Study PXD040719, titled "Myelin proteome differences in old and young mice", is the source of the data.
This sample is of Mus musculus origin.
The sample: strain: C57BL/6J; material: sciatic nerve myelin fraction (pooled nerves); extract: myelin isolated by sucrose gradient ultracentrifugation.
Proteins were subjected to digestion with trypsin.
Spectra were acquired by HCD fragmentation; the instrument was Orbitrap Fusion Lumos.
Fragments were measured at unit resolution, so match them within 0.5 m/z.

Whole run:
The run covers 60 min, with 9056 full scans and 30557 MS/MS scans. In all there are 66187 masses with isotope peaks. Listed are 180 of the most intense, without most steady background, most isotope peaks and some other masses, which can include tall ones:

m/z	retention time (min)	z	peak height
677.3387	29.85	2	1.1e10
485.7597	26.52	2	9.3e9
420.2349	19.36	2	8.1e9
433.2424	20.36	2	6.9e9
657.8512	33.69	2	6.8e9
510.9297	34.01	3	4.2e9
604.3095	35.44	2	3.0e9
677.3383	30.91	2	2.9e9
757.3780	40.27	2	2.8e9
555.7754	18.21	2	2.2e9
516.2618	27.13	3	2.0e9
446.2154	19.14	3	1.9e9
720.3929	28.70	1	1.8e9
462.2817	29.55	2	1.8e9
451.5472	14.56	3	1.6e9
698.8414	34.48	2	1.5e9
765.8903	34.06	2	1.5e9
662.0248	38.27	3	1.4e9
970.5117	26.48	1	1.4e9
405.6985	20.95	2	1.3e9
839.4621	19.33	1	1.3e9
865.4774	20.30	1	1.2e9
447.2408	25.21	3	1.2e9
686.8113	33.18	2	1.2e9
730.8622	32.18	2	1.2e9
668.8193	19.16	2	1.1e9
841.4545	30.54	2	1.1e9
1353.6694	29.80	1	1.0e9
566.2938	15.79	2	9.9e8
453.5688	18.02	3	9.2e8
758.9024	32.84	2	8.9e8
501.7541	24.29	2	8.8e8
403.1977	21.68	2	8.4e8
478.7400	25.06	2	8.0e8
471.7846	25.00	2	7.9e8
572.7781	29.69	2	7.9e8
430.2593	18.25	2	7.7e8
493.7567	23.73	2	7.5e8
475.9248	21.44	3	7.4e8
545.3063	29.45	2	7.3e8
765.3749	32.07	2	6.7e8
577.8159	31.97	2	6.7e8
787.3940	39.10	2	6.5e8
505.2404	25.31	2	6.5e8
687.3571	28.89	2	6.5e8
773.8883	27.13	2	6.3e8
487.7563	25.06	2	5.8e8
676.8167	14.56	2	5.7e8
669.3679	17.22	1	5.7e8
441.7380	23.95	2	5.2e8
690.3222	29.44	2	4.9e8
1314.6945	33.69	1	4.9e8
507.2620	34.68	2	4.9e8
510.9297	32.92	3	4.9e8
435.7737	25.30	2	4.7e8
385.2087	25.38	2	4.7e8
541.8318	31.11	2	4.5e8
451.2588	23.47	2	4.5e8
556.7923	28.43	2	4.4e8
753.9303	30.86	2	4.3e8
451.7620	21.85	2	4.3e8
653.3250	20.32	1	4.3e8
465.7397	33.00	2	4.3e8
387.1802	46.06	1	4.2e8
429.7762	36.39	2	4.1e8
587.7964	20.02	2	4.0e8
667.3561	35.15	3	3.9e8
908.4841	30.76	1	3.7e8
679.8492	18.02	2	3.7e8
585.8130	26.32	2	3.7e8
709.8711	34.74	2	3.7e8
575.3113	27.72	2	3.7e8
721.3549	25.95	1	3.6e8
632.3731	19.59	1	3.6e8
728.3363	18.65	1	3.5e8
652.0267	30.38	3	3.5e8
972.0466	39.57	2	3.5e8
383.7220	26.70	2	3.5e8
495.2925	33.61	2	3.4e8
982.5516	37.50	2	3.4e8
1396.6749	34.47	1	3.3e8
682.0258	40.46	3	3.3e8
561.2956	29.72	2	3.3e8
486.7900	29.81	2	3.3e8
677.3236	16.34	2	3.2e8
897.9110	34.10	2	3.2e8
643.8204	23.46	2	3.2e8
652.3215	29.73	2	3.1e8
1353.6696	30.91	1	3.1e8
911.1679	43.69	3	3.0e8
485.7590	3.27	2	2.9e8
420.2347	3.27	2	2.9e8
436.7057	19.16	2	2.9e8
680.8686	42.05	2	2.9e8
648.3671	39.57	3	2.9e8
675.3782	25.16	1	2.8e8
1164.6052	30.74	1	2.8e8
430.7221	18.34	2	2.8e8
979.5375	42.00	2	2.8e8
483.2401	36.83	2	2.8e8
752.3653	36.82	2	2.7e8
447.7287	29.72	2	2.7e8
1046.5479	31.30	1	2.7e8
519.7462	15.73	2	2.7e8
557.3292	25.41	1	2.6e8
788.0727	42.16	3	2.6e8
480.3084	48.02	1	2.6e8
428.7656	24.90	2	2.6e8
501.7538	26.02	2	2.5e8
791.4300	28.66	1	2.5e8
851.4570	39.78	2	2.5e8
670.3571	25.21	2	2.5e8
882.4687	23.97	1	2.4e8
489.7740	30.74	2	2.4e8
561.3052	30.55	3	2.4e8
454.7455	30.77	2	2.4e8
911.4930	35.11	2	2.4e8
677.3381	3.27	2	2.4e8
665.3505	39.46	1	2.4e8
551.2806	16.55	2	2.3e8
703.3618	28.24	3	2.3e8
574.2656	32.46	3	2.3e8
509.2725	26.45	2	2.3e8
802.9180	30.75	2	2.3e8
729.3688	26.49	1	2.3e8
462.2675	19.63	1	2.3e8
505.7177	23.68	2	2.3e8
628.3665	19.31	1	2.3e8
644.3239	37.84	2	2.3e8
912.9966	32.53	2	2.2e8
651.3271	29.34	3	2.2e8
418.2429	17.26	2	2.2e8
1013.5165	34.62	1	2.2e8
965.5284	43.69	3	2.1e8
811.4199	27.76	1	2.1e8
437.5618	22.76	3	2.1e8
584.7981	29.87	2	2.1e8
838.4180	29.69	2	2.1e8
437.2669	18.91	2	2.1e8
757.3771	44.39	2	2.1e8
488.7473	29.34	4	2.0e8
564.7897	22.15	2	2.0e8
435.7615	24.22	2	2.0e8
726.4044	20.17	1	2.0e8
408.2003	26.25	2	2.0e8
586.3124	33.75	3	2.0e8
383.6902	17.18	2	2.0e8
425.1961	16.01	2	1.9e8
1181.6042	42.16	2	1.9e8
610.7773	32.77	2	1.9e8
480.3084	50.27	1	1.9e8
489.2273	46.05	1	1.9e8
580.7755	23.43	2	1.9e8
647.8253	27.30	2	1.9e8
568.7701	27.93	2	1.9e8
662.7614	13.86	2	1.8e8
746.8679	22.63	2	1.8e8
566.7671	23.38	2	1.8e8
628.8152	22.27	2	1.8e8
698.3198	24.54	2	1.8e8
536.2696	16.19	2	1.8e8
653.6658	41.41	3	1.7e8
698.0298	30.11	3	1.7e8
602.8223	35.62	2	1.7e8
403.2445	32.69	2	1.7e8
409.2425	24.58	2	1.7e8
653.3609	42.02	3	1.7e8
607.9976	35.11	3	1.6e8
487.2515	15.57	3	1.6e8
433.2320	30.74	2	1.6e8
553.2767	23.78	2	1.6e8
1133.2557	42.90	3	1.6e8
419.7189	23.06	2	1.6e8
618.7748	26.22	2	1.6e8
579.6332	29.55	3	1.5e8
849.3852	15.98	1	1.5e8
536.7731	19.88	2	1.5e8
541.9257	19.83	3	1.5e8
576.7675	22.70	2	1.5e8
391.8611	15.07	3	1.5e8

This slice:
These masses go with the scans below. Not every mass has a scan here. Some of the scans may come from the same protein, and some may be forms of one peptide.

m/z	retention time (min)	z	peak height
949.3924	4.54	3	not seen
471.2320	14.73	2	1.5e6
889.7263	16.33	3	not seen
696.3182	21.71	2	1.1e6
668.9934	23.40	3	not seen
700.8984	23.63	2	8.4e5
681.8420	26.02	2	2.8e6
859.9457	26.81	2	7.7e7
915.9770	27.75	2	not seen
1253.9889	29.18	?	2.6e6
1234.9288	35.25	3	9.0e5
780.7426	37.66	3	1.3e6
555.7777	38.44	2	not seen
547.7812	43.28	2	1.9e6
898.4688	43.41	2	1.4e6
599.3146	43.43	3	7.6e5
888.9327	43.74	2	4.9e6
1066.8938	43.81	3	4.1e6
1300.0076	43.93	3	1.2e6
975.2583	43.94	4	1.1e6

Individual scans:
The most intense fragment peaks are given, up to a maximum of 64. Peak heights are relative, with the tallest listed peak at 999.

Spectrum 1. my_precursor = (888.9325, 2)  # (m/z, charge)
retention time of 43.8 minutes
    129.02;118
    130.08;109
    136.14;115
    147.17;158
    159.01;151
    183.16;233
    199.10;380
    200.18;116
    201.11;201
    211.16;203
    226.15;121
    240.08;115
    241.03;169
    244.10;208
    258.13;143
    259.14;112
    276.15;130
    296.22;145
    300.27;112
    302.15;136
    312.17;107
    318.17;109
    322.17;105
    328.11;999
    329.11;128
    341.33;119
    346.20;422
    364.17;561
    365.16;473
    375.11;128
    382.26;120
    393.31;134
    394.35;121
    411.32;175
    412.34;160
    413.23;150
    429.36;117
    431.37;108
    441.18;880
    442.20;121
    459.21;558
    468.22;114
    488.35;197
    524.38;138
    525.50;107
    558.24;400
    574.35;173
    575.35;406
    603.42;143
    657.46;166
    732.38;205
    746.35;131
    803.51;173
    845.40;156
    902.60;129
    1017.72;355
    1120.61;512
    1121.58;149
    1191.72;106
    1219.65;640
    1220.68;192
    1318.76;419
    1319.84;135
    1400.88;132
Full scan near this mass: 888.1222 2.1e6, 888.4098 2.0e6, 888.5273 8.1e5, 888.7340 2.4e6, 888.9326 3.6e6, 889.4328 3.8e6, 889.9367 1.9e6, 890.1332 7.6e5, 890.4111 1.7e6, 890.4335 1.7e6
Best hit: [Acetyl]-SESLVVCDVAEDLVEK
Conf.: 99%
Alternatives: none found
Protein: Glia maturation factor beta (Gmfb, Q9CQI3)
Peak annotations: 147.17 y(1), 276.15 y(2), 488.35 y(4), 603.42 y(5), 803.51 y(7), 902.60 y(8), 1017.72 y(9), 1120.61 y(10), 1219.65 y(11), 1318.76 y(12), 130.08 b(1), 259.14 b(2), 346.20 b(3), 459.21 b(4), 558.24 b(5), 657.46 b(6), 328.11 b(3)-H2O, 441.18 b(4)-H2O, 318.17 a(3), 431.37 a(4), 732.38 y(6) or a(7), 442.20 b(4)-H2O isotope, 1121.58 y(10) isotope, 1220.68 y(11) isotope, 1319.84 y(12) isotope

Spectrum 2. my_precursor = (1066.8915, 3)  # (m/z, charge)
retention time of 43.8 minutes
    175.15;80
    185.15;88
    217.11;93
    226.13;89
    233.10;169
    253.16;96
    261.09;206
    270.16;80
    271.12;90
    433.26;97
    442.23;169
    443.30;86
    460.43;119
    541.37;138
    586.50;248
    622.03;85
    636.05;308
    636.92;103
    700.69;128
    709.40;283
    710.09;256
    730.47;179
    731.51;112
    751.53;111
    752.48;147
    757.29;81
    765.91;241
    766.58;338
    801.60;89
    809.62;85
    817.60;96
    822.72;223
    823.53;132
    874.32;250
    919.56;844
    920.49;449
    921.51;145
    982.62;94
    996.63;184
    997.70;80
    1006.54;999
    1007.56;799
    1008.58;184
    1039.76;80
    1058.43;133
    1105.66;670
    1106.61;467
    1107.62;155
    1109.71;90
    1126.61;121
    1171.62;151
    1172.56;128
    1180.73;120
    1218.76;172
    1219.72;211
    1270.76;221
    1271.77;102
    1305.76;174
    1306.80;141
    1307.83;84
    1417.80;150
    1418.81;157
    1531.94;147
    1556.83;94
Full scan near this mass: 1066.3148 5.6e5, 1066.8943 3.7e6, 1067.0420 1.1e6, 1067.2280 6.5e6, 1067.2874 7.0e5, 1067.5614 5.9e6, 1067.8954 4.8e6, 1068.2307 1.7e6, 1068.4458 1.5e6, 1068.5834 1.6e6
Best hit: LRPLSYPQTDVFLICFSLVSPASFENVR
Conf.: 99%
Alternatives: none found
Protein: Ras-related C3 botulinum toxin substrate 1 (Rac1, P63001) (or a close relative)
Peak annotations: 175.15 y(1), 751.53 y(6), 919.56 y(8), 460.43 y(8) 2+, 1006.54 y(9), 1105.66 y(10), 1218.76 y(11), 1305.76 y(12), 270.16 b(2), 730.47 b(6), 1171.62 b(10), 586.50 b(10) 2+, 1270.76 b(11), 636.05 b(11) 2+, 1417.80 b(12), 709.40 b(12) 2+, 765.91 b(13) 2+, 822.72 b(14) 2+, 874.32 b(15) 2+, 253.16 b(2)-NH3, 809.62 b(7)-H2O, 920.49 y(8) isotope, 1007.56 y(9) isotope, 1106.61 y(10) isotope, 1172.56 b(10) isotope, 1271.77 b(11) isotope, 1306.80 y(12) isotope, 1418.81 b(12) isotope

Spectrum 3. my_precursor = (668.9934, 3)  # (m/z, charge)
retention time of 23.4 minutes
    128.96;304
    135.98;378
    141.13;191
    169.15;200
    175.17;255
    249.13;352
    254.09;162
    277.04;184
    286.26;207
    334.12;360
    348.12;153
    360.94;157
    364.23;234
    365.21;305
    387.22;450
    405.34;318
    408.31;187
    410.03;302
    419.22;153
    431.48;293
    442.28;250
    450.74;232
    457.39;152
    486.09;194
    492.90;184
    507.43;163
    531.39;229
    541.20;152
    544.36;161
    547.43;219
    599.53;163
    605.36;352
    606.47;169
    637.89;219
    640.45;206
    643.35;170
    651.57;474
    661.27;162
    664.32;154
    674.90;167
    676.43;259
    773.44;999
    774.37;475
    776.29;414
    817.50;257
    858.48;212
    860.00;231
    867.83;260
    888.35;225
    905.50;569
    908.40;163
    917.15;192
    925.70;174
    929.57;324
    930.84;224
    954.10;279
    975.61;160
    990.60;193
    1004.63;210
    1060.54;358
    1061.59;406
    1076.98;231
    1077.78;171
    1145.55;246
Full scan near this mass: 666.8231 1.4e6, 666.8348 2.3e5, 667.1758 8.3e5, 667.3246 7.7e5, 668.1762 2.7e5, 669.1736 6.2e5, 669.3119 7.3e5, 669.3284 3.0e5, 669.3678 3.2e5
Best hit: ATVGRPDTMTDSPALETSR
Conf.: 99%
Alternatives: none found
Protein: Neuronal-specific septin-3 (Septin3, A0A571BE69)
Peak annotations: 175.17 y(1), 605.36 y(5), 676.43 y(6), 773.44 y(7), 387.22 y(7) 2+, 975.61 y(9), 917.15 y(17) 2+, 929.57 b(9), 1145.55 b(11), 858.48 y(16)-H2O 2+, 254.09 b(3)-H2O, 606.47 y(5) isotope, 774.37 y(7) isotope

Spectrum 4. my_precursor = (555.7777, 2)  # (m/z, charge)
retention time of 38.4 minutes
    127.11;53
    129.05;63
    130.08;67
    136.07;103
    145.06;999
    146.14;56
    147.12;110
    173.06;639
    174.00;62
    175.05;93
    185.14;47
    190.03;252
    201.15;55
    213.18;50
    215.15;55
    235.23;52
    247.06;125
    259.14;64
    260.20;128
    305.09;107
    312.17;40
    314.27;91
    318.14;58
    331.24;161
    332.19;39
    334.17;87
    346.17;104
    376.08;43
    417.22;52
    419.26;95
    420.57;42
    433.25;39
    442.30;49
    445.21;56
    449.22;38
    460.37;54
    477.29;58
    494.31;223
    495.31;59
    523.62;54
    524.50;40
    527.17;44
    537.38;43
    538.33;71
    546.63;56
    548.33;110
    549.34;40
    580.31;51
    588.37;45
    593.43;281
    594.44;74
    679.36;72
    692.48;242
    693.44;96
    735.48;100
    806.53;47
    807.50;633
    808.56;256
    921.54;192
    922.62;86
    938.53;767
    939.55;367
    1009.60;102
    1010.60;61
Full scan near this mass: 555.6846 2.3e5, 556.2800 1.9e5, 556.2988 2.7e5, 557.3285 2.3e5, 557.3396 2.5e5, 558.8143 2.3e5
Best hit: [Acetyl]-M[Oxidation]DAFQSILK
Conf.: 90%
Alternatives: none found
Protein: Calcium homeostasis modulator protein 5 (Calhm5, Q8R100)
Peak annotations: 147.12 y(1), 260.20 y(2), 460.37 y(4), 588.37 y(5), 735.48 y(6), 806.53 y(7), 921.54 y(8), 190.03 b(1), 305.09 b(2), 376.08 b(3), 129.05 y(1)-H2O, 130.08 y(1)-NH3, 442.30 y(4)-H2O, 922.62 y(8) isotope

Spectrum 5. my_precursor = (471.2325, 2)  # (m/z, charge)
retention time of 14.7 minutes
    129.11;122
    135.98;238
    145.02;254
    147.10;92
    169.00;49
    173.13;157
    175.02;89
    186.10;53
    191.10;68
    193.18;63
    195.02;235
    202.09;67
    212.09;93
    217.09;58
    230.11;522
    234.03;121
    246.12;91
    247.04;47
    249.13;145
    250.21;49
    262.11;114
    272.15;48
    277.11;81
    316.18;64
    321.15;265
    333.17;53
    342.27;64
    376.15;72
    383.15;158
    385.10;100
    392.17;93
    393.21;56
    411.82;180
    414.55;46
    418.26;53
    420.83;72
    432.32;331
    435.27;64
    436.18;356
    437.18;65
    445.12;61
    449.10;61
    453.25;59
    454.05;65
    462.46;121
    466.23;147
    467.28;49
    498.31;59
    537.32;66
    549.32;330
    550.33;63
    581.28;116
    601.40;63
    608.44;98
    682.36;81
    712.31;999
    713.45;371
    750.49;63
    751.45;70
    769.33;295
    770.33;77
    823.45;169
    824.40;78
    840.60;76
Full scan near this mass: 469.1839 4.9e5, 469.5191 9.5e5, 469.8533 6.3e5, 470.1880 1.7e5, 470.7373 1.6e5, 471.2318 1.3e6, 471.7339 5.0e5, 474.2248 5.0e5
Best hit: TQYIDSSK
Conf.: 99%
Alternatives: none found
Protein: Sodium channel protein type 7 subunit alpha (Scn7a, B1AYL1)
Peak annotations: 147.10 y(1), 234.03 y(2), 321.15 y(3), 436.18 y(4), 549.32 y(5), 712.31 y(6), 420.83 y(7) 2+, 230.11 b(2), 129.11 y(1)-H2O, 217.09 y(2)-NH3, 418.26 y(4)-H2O, 411.82 y(7)-H2O 2+, 212.09 b(2)-H2O, 376.15 b(3)-NH3, 202.09 a(2), 462.46 p-H2O 2+, 135.98 Y immonium, 437.18 y(4) isotope, 550.33 y(5) isotope, 713.45 y(6) isotope

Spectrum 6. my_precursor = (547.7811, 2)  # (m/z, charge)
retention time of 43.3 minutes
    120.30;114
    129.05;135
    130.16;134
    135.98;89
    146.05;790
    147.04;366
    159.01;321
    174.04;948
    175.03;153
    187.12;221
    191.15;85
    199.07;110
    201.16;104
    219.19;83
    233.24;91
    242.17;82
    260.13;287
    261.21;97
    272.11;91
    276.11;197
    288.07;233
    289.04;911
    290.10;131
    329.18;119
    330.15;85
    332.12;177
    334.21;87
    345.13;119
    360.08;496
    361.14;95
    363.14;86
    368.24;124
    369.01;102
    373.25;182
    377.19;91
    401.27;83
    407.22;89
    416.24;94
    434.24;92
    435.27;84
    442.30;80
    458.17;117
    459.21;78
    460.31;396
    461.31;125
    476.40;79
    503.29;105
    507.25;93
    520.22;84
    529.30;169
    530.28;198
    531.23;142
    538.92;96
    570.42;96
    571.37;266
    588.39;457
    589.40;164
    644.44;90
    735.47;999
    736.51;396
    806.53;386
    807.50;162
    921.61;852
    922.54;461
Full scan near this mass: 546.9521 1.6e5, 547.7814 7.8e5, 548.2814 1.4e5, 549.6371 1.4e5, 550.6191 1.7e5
Compared with scan 4, this peptide measures about 15.99 Da lighter. Shared peaks include that scan's y(2), y(4), y(5), y(6), y(7) and y(8). Moved by the same mass: that scan's b(1) to 174.04, b(2) to 289.04, b(3) to 360.08.
Best hit: [Acetyl]-MDAFQSILK
Conf.: 99%
Alternatives: none found
Protein: Calcium homeostasis modulator protein 5 (Calhm5, Q8R100)
Peak annotations: 260.13 y(2), 373.25 y(3), 460.31 y(4), 588.39 y(5), 735.47 y(6), 368.24 y(6) 2+, 806.53 y(7), 921.61 y(8), 174.04 b(1), 289.04 b(2), 360.08 b(3), 507.25 b(4), 129.05 y(1)-H2O, 242.17 y(2)-H2O, 442.30 y(4)-H2O, 571.37 y(5)-NH3, 146.05 a(1), 332.12 a(3), 538.92 p-H2O 2+, 361.14 b(3) isotope, 461.31 y(4) isotope, 589.40 y(5) isotope, 736.51 y(6) isotope, 807.50 y(7) isotope, 922.54 y(8) isotope

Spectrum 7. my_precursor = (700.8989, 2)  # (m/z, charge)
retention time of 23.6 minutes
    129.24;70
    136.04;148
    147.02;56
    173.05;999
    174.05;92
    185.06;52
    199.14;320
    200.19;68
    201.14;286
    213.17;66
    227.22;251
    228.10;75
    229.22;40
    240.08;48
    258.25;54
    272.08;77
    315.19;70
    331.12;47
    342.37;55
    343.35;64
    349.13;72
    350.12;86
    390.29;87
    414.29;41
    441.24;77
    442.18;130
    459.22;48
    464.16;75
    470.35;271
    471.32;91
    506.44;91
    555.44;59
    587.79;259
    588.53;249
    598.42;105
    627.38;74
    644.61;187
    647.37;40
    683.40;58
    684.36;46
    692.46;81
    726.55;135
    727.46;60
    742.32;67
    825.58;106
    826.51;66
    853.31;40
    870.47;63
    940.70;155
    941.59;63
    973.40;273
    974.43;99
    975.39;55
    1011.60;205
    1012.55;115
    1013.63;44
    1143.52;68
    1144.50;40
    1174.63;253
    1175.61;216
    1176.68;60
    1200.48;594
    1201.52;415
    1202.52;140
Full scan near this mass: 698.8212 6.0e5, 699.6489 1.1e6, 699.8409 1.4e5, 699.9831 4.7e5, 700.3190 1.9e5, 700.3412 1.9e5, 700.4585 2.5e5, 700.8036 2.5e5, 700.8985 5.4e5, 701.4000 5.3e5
Best hit: LLYADVQKPTPR
Conf.: 99%
Alternatives: none found
Protein: Sodium channel protein type 7 subunit alpha (Scn7a, B1AYL1)
Peak annotations: 470.35 y(4), 598.42 y(5), 726.55 y(6), 825.58 y(7), 940.70 y(8), 1011.60 y(9), 1174.63 y(10), 587.79 y(10) 2+, 644.61 y(11) 2+, 227.22 b(2), 390.29 b(3), 199.14 a(2), 136.04 Y immonium, 471.32 y(4) isotope, 727.46 y(6) isotope, 826.51 y(7) isotope, 941.59 y(8) isotope, 1012.55 y(9) isotope, 1175.61 y(10) isotope

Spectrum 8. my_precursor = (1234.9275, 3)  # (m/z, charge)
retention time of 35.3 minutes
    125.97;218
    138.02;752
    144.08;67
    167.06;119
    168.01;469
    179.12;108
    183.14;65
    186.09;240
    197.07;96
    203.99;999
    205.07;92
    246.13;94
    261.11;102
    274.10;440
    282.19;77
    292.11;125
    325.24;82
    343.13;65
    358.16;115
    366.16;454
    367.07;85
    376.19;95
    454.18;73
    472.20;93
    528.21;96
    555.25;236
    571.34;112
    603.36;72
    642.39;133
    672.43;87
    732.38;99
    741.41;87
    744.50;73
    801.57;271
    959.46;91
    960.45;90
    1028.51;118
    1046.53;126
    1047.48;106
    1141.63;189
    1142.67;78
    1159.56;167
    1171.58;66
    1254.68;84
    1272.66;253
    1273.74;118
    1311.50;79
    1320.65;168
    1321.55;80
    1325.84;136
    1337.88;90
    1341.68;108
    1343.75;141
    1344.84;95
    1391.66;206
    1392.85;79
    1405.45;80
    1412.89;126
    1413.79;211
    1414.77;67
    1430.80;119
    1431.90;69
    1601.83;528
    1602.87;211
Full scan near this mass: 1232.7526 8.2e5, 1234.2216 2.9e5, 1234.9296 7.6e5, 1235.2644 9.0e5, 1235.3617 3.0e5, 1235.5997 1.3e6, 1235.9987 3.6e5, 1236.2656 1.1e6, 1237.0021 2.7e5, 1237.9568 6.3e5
Best hit: TPVTESESQSLIASPSASETVPIASGESDIENLDNK
Conf.: 90%
Alternatives: none found
Protein: Sodium channel protein type 7 subunit alpha (Scn7a, B1AYL1)
Peak annotations: 261.11 y(2), 376.19 y(3), 603.36 y(5), 732.38 y(6), 1320.65 y(12), 1391.66 y(13), 1601.83 y(15), 801.57 y(15) 2+, 528.21 b(5), 744.50 b(7), 959.46 b(9), 1046.53 b(10), 1159.56 b(11), 1343.75 b(13), 672.43 b(13) 2+, 1430.80 b(14), 1171.58 y(23)-H2O 2+, 1028.51 b(10)-H2O, 1141.63 b(11)-H2O, 1254.68 b(12)-H2O, 1413.79 b(14)-NH3, 1272.66 b(12) or y(25) 2+, 1321.55 y(12) isotope, 1344.84 b(13) isotope, 1392.85 y(13) isotope, 1414.77 b(14)-NH3 isotope, 1431.90 b(14) isotope, 1602.87 y(15) isotope

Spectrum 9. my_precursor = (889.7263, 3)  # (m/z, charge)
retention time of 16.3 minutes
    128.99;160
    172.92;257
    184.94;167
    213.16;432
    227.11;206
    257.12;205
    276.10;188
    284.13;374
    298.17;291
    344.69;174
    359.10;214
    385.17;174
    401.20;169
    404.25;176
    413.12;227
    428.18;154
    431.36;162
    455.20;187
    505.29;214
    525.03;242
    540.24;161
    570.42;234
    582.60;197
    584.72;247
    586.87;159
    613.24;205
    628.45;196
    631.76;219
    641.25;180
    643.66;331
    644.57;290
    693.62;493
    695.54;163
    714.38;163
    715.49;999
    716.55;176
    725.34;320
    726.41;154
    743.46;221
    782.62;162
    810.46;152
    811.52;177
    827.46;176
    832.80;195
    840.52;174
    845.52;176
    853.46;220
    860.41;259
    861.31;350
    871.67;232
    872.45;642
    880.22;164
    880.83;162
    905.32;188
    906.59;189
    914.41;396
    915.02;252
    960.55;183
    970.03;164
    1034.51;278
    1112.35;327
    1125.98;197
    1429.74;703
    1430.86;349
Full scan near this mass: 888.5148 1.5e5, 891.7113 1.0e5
Best hit: DPAEGNGAQPEATPGDGDKPEETQEK
Conf.: 90%
Alternatives: none found
Protein: Neutral alpha-glucosidase AB (Ganab, Q8BHN3)
Peak annotations: 276.10 y(2), 404.25 y(3), 505.29 y(4), 860.41 y(7), 1429.74 y(13), 715.49 y(13) 2+, 914.41 y(17) 2+, 695.54 y(20) 3+, 213.16 b(2), 284.13 b(3), 413.12 b(4), 641.25 b(7), 385.17 a(4), 840.52 b(18) 2+ or b(9), 1430.86 y(13) isotope

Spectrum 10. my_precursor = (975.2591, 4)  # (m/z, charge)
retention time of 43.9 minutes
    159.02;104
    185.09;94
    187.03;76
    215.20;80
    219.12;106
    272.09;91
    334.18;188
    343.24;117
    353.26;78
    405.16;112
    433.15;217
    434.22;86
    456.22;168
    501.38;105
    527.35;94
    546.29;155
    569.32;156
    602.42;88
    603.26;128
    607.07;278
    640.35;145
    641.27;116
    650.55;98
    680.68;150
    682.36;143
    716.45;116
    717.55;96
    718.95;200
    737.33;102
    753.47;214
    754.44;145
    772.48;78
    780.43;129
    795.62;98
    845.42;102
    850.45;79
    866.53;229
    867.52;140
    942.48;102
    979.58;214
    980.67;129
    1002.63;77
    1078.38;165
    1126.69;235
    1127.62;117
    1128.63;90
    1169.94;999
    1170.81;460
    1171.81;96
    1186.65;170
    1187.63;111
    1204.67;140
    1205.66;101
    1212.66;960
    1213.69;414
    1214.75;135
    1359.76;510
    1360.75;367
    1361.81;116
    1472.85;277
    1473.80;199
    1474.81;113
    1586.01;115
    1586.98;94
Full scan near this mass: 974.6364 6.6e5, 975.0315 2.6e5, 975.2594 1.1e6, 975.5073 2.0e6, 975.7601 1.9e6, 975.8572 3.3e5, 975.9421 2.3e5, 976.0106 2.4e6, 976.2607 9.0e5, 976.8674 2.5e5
Best hit: FADVLGLEEETLGSVPSPACALLLLFPLTAQHENFR
Conf.: 90%
Alternatives: none found
Protein: Ubiquitin carboxyl-terminal hydrolase isozyme L1 (Uchl1, Q9R0P9)
Peak annotations: 1002.63 y(8), 1212.66 y(10), 607.07 y(10) 2+, 1359.76 y(11), 1472.85 y(12), 1586.01 y(13), 850.45 y(14) 2+, 718.95 y(19) 3+, 1169.94 y(21) 2+, 780.43 y(21) 3+, 219.12 b(2), 334.18 b(3), 433.15 b(4), 546.29 b(5), 603.26 b(6), 716.45 b(7), 845.42 b(8), 1186.65 b(11)-H2O, 1204.67 b(11) or b(24)-H2O 2+, 434.22 b(4) isotope, 1187.63 b(11)-H2O isotope, 1360.75 y(11) isotope, 1473.80 y(12) isotope, 1586.98 y(13) isotope

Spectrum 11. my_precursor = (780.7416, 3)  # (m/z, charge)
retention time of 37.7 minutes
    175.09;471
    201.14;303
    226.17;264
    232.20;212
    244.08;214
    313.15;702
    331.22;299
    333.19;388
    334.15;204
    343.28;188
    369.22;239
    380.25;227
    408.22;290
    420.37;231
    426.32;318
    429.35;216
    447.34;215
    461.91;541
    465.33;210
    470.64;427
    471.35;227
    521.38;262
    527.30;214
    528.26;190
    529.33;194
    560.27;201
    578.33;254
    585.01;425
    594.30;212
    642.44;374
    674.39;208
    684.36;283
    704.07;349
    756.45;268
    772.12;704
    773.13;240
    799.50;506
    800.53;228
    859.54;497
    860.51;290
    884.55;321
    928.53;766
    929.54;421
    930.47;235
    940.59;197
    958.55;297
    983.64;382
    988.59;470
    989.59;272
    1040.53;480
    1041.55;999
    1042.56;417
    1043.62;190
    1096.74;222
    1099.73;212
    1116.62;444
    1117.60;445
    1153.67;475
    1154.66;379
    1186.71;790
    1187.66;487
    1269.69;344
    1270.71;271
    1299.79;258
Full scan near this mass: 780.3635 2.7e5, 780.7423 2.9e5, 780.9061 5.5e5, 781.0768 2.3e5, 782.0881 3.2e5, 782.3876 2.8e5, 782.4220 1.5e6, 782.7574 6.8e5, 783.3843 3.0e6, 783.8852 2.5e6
Best hit: RSPTSINTTLDILEDTTLGHR
Conf.: 99%
Alternatives: none found
Protein: Sodium channel protein type 7 subunit alpha (Scn7a, B1AYL1)
Peak annotations: 175.09 y(1), 369.22 y(3), 684.36 y(6), 799.50 y(7), 928.53 y(8), 1041.55 y(9), 521.38 y(9) 2+, 1269.69 y(11), 461.91 y(12) 3+, 244.08 b(2), 529.33 b(5), 642.44 b(6), 756.45 b(7), 429.35 b(8) 2+, 958.55 b(9), 1186.71 b(11), 594.30 b(11) 2+, 1299.79 b(12), 226.17 b(2)-H2O, 940.59 b(9)-H2O, 527.30 b(10)-H2O 2+, 585.01 b(11)-H2O 2+, 800.53 y(7) isotope, 929.54 y(8) isotope, 1042.56 y(9) isotope, 1187.66 b(11) isotope, 1270.71 y(11) isotope

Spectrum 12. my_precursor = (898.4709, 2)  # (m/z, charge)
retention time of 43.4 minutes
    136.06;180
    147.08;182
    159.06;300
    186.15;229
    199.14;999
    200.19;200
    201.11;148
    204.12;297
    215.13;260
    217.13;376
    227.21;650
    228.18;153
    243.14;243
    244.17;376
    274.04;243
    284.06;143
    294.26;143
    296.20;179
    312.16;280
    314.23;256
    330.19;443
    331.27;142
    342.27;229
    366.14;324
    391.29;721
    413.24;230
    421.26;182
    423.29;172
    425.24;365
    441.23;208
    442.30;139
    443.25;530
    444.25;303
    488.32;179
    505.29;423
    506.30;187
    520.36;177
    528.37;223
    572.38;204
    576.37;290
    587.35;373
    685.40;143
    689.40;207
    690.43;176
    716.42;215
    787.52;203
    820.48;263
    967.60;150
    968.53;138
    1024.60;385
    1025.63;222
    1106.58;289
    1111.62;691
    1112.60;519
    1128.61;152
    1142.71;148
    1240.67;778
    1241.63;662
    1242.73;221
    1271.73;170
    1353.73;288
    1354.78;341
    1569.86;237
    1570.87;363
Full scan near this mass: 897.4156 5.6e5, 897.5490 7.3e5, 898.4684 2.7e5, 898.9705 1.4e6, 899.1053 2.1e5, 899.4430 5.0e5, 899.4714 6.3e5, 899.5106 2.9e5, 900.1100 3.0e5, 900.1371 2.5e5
Best hit: ILSEIESGFMLANPFK
Conf.: 99%
Alternatives: none found
Protein: Sodium channel protein type 7 subunit alpha (Scn7a, B1AYL1)
Peak annotations: 147.08 y(1), 294.26 y(2), 391.29 y(3), 505.29 y(4), 576.37 y(5), 689.40 y(6), 820.48 y(7), 967.60 y(8), 1024.60 y(9), 1111.62 y(10), 1240.67 y(11), 1353.73 y(12), 1569.86 y(14), 227.21 b(2), 314.23 b(3), 443.25 b(4), 685.40 b(6), 488.32 y(4)-NH3, 296.20 b(3)-H2O, 425.24 b(4)-H2O, 199.14 a(2), 528.37 a(5), 506.30 y(4) isotope, 1025.63 y(9) isotope, 1112.60 y(10) isotope, 1241.63 y(11) isotope

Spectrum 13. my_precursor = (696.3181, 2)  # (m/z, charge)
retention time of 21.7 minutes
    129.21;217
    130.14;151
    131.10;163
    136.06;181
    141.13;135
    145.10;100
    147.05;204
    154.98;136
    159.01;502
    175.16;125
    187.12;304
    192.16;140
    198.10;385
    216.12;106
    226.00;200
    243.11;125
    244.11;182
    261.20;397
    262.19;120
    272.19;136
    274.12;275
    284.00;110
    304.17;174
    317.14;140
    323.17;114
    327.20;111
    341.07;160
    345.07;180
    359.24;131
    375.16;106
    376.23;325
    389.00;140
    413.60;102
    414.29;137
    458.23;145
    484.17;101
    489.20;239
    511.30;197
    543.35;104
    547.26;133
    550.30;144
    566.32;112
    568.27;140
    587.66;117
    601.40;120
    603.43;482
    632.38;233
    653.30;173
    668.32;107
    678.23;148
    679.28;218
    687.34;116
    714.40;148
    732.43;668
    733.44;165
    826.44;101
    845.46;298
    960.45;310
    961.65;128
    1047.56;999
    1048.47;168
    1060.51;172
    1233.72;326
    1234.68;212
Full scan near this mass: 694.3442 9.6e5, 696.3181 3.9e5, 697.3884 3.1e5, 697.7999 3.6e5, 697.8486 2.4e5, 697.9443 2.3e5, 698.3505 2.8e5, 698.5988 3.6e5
Compared with scan 8, this peptide measures about 2311.14 Da lighter. Shared peaks include scan 8's y(2), y(3), y(5) and y(6).
Best hit: ASGESDIENLDNK
Conf.: 99%
Alternatives: none found
Protein: Sodium channel protein type 7 subunit alpha (Scn7a, B1AYL1)
Peak annotations: 147.05 y(1), 261.20 y(2), 376.23 y(3), 489.20 y(4), 603.43 y(5), 732.43 y(6), 845.46 y(7), 960.45 y(8), 1047.56 y(9), 1233.72 y(11), 159.01 b(2), 216.12 b(3), 345.07 b(4), 547.26 b(6), 129.21 y(1)-H2O, 243.11 y(2)-H2O, 244.11 y(2)-NH3, 359.24 y(3)-NH3, 714.40 y(6)-H2O, 141.13 b(2)-H2O, 198.10 b(3)-H2O, 327.20 b(4)-H2O, 131.10 a(2), 317.14 a(4), 414.29 b(5)-H2O or y(7)-H2O 2+, 687.34 p-H2O 2+, 733.44 y(6) isotope, 1048.47 y(9) isotope, 1234.68 y(11) isotope

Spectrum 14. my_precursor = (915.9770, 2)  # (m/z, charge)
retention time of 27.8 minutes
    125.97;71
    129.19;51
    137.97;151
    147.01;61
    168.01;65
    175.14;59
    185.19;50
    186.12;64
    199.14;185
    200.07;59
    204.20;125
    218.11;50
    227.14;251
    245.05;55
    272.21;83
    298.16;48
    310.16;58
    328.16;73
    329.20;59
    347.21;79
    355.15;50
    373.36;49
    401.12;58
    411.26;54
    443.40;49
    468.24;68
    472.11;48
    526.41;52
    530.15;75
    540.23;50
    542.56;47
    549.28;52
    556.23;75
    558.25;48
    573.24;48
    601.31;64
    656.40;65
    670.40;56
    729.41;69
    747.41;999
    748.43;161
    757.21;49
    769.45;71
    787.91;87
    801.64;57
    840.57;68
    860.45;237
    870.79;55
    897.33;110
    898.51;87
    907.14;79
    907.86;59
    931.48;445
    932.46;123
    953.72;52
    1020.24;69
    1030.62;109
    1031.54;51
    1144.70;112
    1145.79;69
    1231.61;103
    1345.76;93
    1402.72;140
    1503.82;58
Best hit: LLTTGNSNVALPTSDEAK
Conf.: 99%
Alternatives: none found
Protein: Neuronal-specific septin-3 (Septin3, A0A571BE69)
Peak annotations: 147.01 y(1), 218.11 y(2), 347.21 y(3), 549.28 y(5), 747.41 y(7), 860.45 y(8), 931.48 y(9), 1030.62 y(10), 1144.70 y(11), 1231.61 y(12), 1345.76 y(13), 1402.72 y(14), 1503.82 y(15), 227.14 b(2), 328.16 b(3), 129.19 y(1)-H2O, 729.41 y(7)-H2O, 310.16 b(3)-H2O, 411.26 b(4)-H2O, 468.24 b(5)-H2O, 670.40 b(7)-NH3, 199.14 a(2), 907.14 p-H2O 2+, 748.43 y(7) isotope, 932.46 y(9) isotope, 1031.54 y(10) isotope, 1145.79 y(11) isotope

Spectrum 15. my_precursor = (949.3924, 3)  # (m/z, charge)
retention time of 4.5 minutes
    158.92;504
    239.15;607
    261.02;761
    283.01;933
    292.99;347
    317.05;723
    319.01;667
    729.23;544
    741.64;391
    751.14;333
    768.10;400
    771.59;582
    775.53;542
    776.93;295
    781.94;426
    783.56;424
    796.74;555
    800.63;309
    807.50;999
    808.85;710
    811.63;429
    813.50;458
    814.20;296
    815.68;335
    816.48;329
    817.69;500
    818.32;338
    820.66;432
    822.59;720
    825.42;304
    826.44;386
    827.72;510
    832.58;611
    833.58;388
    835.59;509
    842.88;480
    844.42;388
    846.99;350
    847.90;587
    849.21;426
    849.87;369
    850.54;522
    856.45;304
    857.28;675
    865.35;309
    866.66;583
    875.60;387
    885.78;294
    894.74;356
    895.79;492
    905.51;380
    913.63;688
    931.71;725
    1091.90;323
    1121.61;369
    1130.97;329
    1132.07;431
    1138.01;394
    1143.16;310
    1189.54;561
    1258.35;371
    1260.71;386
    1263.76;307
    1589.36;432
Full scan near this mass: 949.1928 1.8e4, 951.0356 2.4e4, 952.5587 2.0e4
Best hit: unknown

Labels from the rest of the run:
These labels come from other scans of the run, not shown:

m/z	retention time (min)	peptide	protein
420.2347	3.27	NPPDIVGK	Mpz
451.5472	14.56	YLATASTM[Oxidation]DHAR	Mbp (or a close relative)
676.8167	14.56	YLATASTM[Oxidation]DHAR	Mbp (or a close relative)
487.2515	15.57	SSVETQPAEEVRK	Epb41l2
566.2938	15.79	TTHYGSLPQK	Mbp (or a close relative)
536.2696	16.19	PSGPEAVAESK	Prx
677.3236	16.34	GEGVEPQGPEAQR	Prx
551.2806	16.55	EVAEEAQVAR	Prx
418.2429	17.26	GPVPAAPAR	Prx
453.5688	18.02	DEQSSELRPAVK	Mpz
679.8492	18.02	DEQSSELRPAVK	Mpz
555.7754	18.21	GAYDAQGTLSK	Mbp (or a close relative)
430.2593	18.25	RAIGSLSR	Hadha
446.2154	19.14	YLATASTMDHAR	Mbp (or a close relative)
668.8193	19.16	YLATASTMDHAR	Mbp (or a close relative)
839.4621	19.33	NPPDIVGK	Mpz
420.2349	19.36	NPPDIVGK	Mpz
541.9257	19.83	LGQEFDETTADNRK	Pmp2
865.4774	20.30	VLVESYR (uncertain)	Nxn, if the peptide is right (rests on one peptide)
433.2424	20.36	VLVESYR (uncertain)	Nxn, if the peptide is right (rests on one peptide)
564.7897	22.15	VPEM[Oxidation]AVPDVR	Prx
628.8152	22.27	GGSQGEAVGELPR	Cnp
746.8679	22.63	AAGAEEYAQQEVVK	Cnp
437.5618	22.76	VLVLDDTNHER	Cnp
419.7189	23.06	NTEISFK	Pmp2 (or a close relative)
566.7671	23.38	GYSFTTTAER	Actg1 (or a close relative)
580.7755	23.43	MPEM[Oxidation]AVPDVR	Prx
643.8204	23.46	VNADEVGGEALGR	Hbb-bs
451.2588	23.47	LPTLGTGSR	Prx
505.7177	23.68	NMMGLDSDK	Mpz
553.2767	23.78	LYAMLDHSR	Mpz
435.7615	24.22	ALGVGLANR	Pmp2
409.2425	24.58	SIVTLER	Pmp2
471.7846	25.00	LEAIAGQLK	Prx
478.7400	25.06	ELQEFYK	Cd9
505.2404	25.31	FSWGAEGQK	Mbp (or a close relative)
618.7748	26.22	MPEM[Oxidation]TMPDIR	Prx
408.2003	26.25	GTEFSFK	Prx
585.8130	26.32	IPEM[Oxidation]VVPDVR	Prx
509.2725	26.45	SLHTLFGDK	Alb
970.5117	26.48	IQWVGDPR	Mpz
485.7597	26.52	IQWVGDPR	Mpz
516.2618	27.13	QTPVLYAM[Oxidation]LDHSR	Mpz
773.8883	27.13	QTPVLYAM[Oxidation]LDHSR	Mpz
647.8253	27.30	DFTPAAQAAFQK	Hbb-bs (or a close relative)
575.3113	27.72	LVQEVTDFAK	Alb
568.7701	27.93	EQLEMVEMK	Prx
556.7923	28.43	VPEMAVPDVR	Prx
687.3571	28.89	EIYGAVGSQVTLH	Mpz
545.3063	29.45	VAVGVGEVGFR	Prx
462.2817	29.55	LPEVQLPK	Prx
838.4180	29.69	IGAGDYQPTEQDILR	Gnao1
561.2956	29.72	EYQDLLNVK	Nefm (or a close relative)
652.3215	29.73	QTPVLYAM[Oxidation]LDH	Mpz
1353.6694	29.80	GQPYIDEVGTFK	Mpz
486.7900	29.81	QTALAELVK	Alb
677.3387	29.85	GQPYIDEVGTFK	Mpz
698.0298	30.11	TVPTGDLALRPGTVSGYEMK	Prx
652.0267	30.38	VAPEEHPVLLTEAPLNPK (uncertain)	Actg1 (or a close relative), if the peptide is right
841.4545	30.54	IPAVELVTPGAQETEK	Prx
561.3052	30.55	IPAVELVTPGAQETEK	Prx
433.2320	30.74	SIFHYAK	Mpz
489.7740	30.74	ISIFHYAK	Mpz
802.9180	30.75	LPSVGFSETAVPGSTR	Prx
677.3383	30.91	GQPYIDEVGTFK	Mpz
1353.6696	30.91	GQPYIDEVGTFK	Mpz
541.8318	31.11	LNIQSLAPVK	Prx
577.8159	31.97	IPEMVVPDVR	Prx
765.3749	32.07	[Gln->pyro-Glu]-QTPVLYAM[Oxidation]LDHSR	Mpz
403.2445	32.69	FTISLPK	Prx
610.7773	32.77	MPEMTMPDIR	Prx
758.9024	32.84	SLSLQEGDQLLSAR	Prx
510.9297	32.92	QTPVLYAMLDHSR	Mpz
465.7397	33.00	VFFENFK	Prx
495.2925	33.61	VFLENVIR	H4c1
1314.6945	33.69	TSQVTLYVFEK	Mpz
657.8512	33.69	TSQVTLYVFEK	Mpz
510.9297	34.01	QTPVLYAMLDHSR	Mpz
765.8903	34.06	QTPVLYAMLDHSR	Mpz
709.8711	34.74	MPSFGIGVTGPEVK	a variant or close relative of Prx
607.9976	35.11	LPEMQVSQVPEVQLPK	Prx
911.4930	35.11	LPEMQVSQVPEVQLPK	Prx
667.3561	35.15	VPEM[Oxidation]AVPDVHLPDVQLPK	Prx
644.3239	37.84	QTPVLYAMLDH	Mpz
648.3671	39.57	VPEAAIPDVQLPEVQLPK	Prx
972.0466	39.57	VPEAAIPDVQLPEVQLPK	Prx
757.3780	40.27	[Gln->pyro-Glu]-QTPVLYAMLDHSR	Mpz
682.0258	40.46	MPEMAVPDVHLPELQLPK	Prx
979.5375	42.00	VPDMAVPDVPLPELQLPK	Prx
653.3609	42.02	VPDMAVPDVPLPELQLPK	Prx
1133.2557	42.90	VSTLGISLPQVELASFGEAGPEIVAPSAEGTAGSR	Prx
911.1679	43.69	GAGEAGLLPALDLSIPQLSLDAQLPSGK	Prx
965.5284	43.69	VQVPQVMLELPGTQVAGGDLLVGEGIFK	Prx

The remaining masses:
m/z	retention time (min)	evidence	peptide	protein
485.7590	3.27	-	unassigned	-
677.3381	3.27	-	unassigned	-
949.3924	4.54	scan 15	unassigned	-
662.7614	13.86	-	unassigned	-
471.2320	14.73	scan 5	TQYIDSSK	Scn7a
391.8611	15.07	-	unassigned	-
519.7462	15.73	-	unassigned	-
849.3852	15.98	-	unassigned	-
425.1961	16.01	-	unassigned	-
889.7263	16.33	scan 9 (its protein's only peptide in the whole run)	DPAEGNGAQPEATPGDGDKPEETQEK	Ganab (rests on one peptide)
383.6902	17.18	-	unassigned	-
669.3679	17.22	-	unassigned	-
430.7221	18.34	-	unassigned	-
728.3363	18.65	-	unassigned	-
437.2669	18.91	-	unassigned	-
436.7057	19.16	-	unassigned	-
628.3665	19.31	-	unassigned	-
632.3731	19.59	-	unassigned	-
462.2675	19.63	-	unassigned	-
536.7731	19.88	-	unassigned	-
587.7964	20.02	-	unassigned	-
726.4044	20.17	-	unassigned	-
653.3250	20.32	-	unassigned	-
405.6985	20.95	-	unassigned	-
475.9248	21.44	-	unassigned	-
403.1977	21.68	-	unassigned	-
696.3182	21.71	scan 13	ASGESDIENLDNK	Scn7a
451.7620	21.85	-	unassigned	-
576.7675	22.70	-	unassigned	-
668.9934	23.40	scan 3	ATVGRPDTMTDSPALETSR	Septin3
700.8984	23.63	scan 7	LLYADVQKPTPR	Scn7a
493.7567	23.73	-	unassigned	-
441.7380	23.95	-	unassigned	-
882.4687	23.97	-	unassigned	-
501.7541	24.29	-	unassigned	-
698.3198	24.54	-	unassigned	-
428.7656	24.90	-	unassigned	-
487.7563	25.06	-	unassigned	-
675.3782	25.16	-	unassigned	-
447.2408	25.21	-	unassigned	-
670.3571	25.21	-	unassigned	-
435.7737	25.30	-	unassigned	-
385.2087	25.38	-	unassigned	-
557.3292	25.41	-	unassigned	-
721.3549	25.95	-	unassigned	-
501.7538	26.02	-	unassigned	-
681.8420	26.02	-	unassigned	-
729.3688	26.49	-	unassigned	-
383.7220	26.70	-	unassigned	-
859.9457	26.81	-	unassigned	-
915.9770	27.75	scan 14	LLTTGNSNVALPTSDEAK	Septin3
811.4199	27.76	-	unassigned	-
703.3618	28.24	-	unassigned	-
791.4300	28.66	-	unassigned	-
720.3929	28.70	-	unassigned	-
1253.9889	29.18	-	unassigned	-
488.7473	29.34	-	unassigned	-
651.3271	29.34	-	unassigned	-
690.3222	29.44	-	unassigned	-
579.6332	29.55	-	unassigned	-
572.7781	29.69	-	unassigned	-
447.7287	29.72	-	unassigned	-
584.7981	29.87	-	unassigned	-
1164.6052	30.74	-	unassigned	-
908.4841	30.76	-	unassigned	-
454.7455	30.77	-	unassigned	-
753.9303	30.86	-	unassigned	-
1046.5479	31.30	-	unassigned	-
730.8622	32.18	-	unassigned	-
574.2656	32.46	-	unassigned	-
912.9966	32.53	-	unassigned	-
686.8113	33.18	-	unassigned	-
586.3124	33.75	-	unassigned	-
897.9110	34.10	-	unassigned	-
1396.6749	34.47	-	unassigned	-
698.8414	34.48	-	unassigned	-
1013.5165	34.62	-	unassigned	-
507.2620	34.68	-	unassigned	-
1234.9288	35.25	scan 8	TPVTESESQSLIASPSASETVPIASGESDIENLDNK	Scn7a
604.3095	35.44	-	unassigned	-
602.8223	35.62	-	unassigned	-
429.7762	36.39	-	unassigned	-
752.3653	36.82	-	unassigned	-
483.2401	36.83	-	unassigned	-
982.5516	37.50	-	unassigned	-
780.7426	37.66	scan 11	RSPTSINTTLDILEDTTLGHR	Scn7a
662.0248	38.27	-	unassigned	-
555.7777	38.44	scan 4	[Acetyl]-M[Oxidation]DAFQSILK	Calhm5
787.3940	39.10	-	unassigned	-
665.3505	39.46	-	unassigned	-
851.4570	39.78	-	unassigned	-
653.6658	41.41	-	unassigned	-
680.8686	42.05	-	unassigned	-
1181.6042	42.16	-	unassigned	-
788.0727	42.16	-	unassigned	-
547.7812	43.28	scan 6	[Acetyl]-MDAFQSILK	Calhm5
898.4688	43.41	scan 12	ILSEIESGFMLANPFK	Scn7a
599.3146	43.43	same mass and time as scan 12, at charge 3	ILSEIESGFMLANPFK	Scn7a
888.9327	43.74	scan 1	[Acetyl]-SESLVVCDVAEDLVEK	Gmfb
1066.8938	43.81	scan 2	LRPLSYPQTDVFLICFSLVSPASFENVR	Rac1 (or a close relative)
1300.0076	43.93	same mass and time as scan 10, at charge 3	FADVLGLEEETLGSVPSPACALLLLFPLTAQHENFR	Uchl1
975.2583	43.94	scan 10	FADVLGLEEETLGSVPSPACALLLLFPLTAQHENFR	Uchl1
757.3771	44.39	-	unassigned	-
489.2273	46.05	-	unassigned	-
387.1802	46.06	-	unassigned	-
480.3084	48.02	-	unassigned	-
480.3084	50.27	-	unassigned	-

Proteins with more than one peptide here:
- Scans 3 and 14: 2 peptides of Neuronal-specific septin-3 (Septin3, A0A571BE69). These scans cover residues 345-362 and 377-395 of its 822 residues.
- Scans 5, 7, 8, 11, 12 and 13: 6 peptides of Sodium channel protein type 7 subunit alpha (Scn7a, B1AYL1). These scans cover residues 442-462, 816-851, 1224-1235, 1530-1537 and 1595-1610 of its 1681 residues.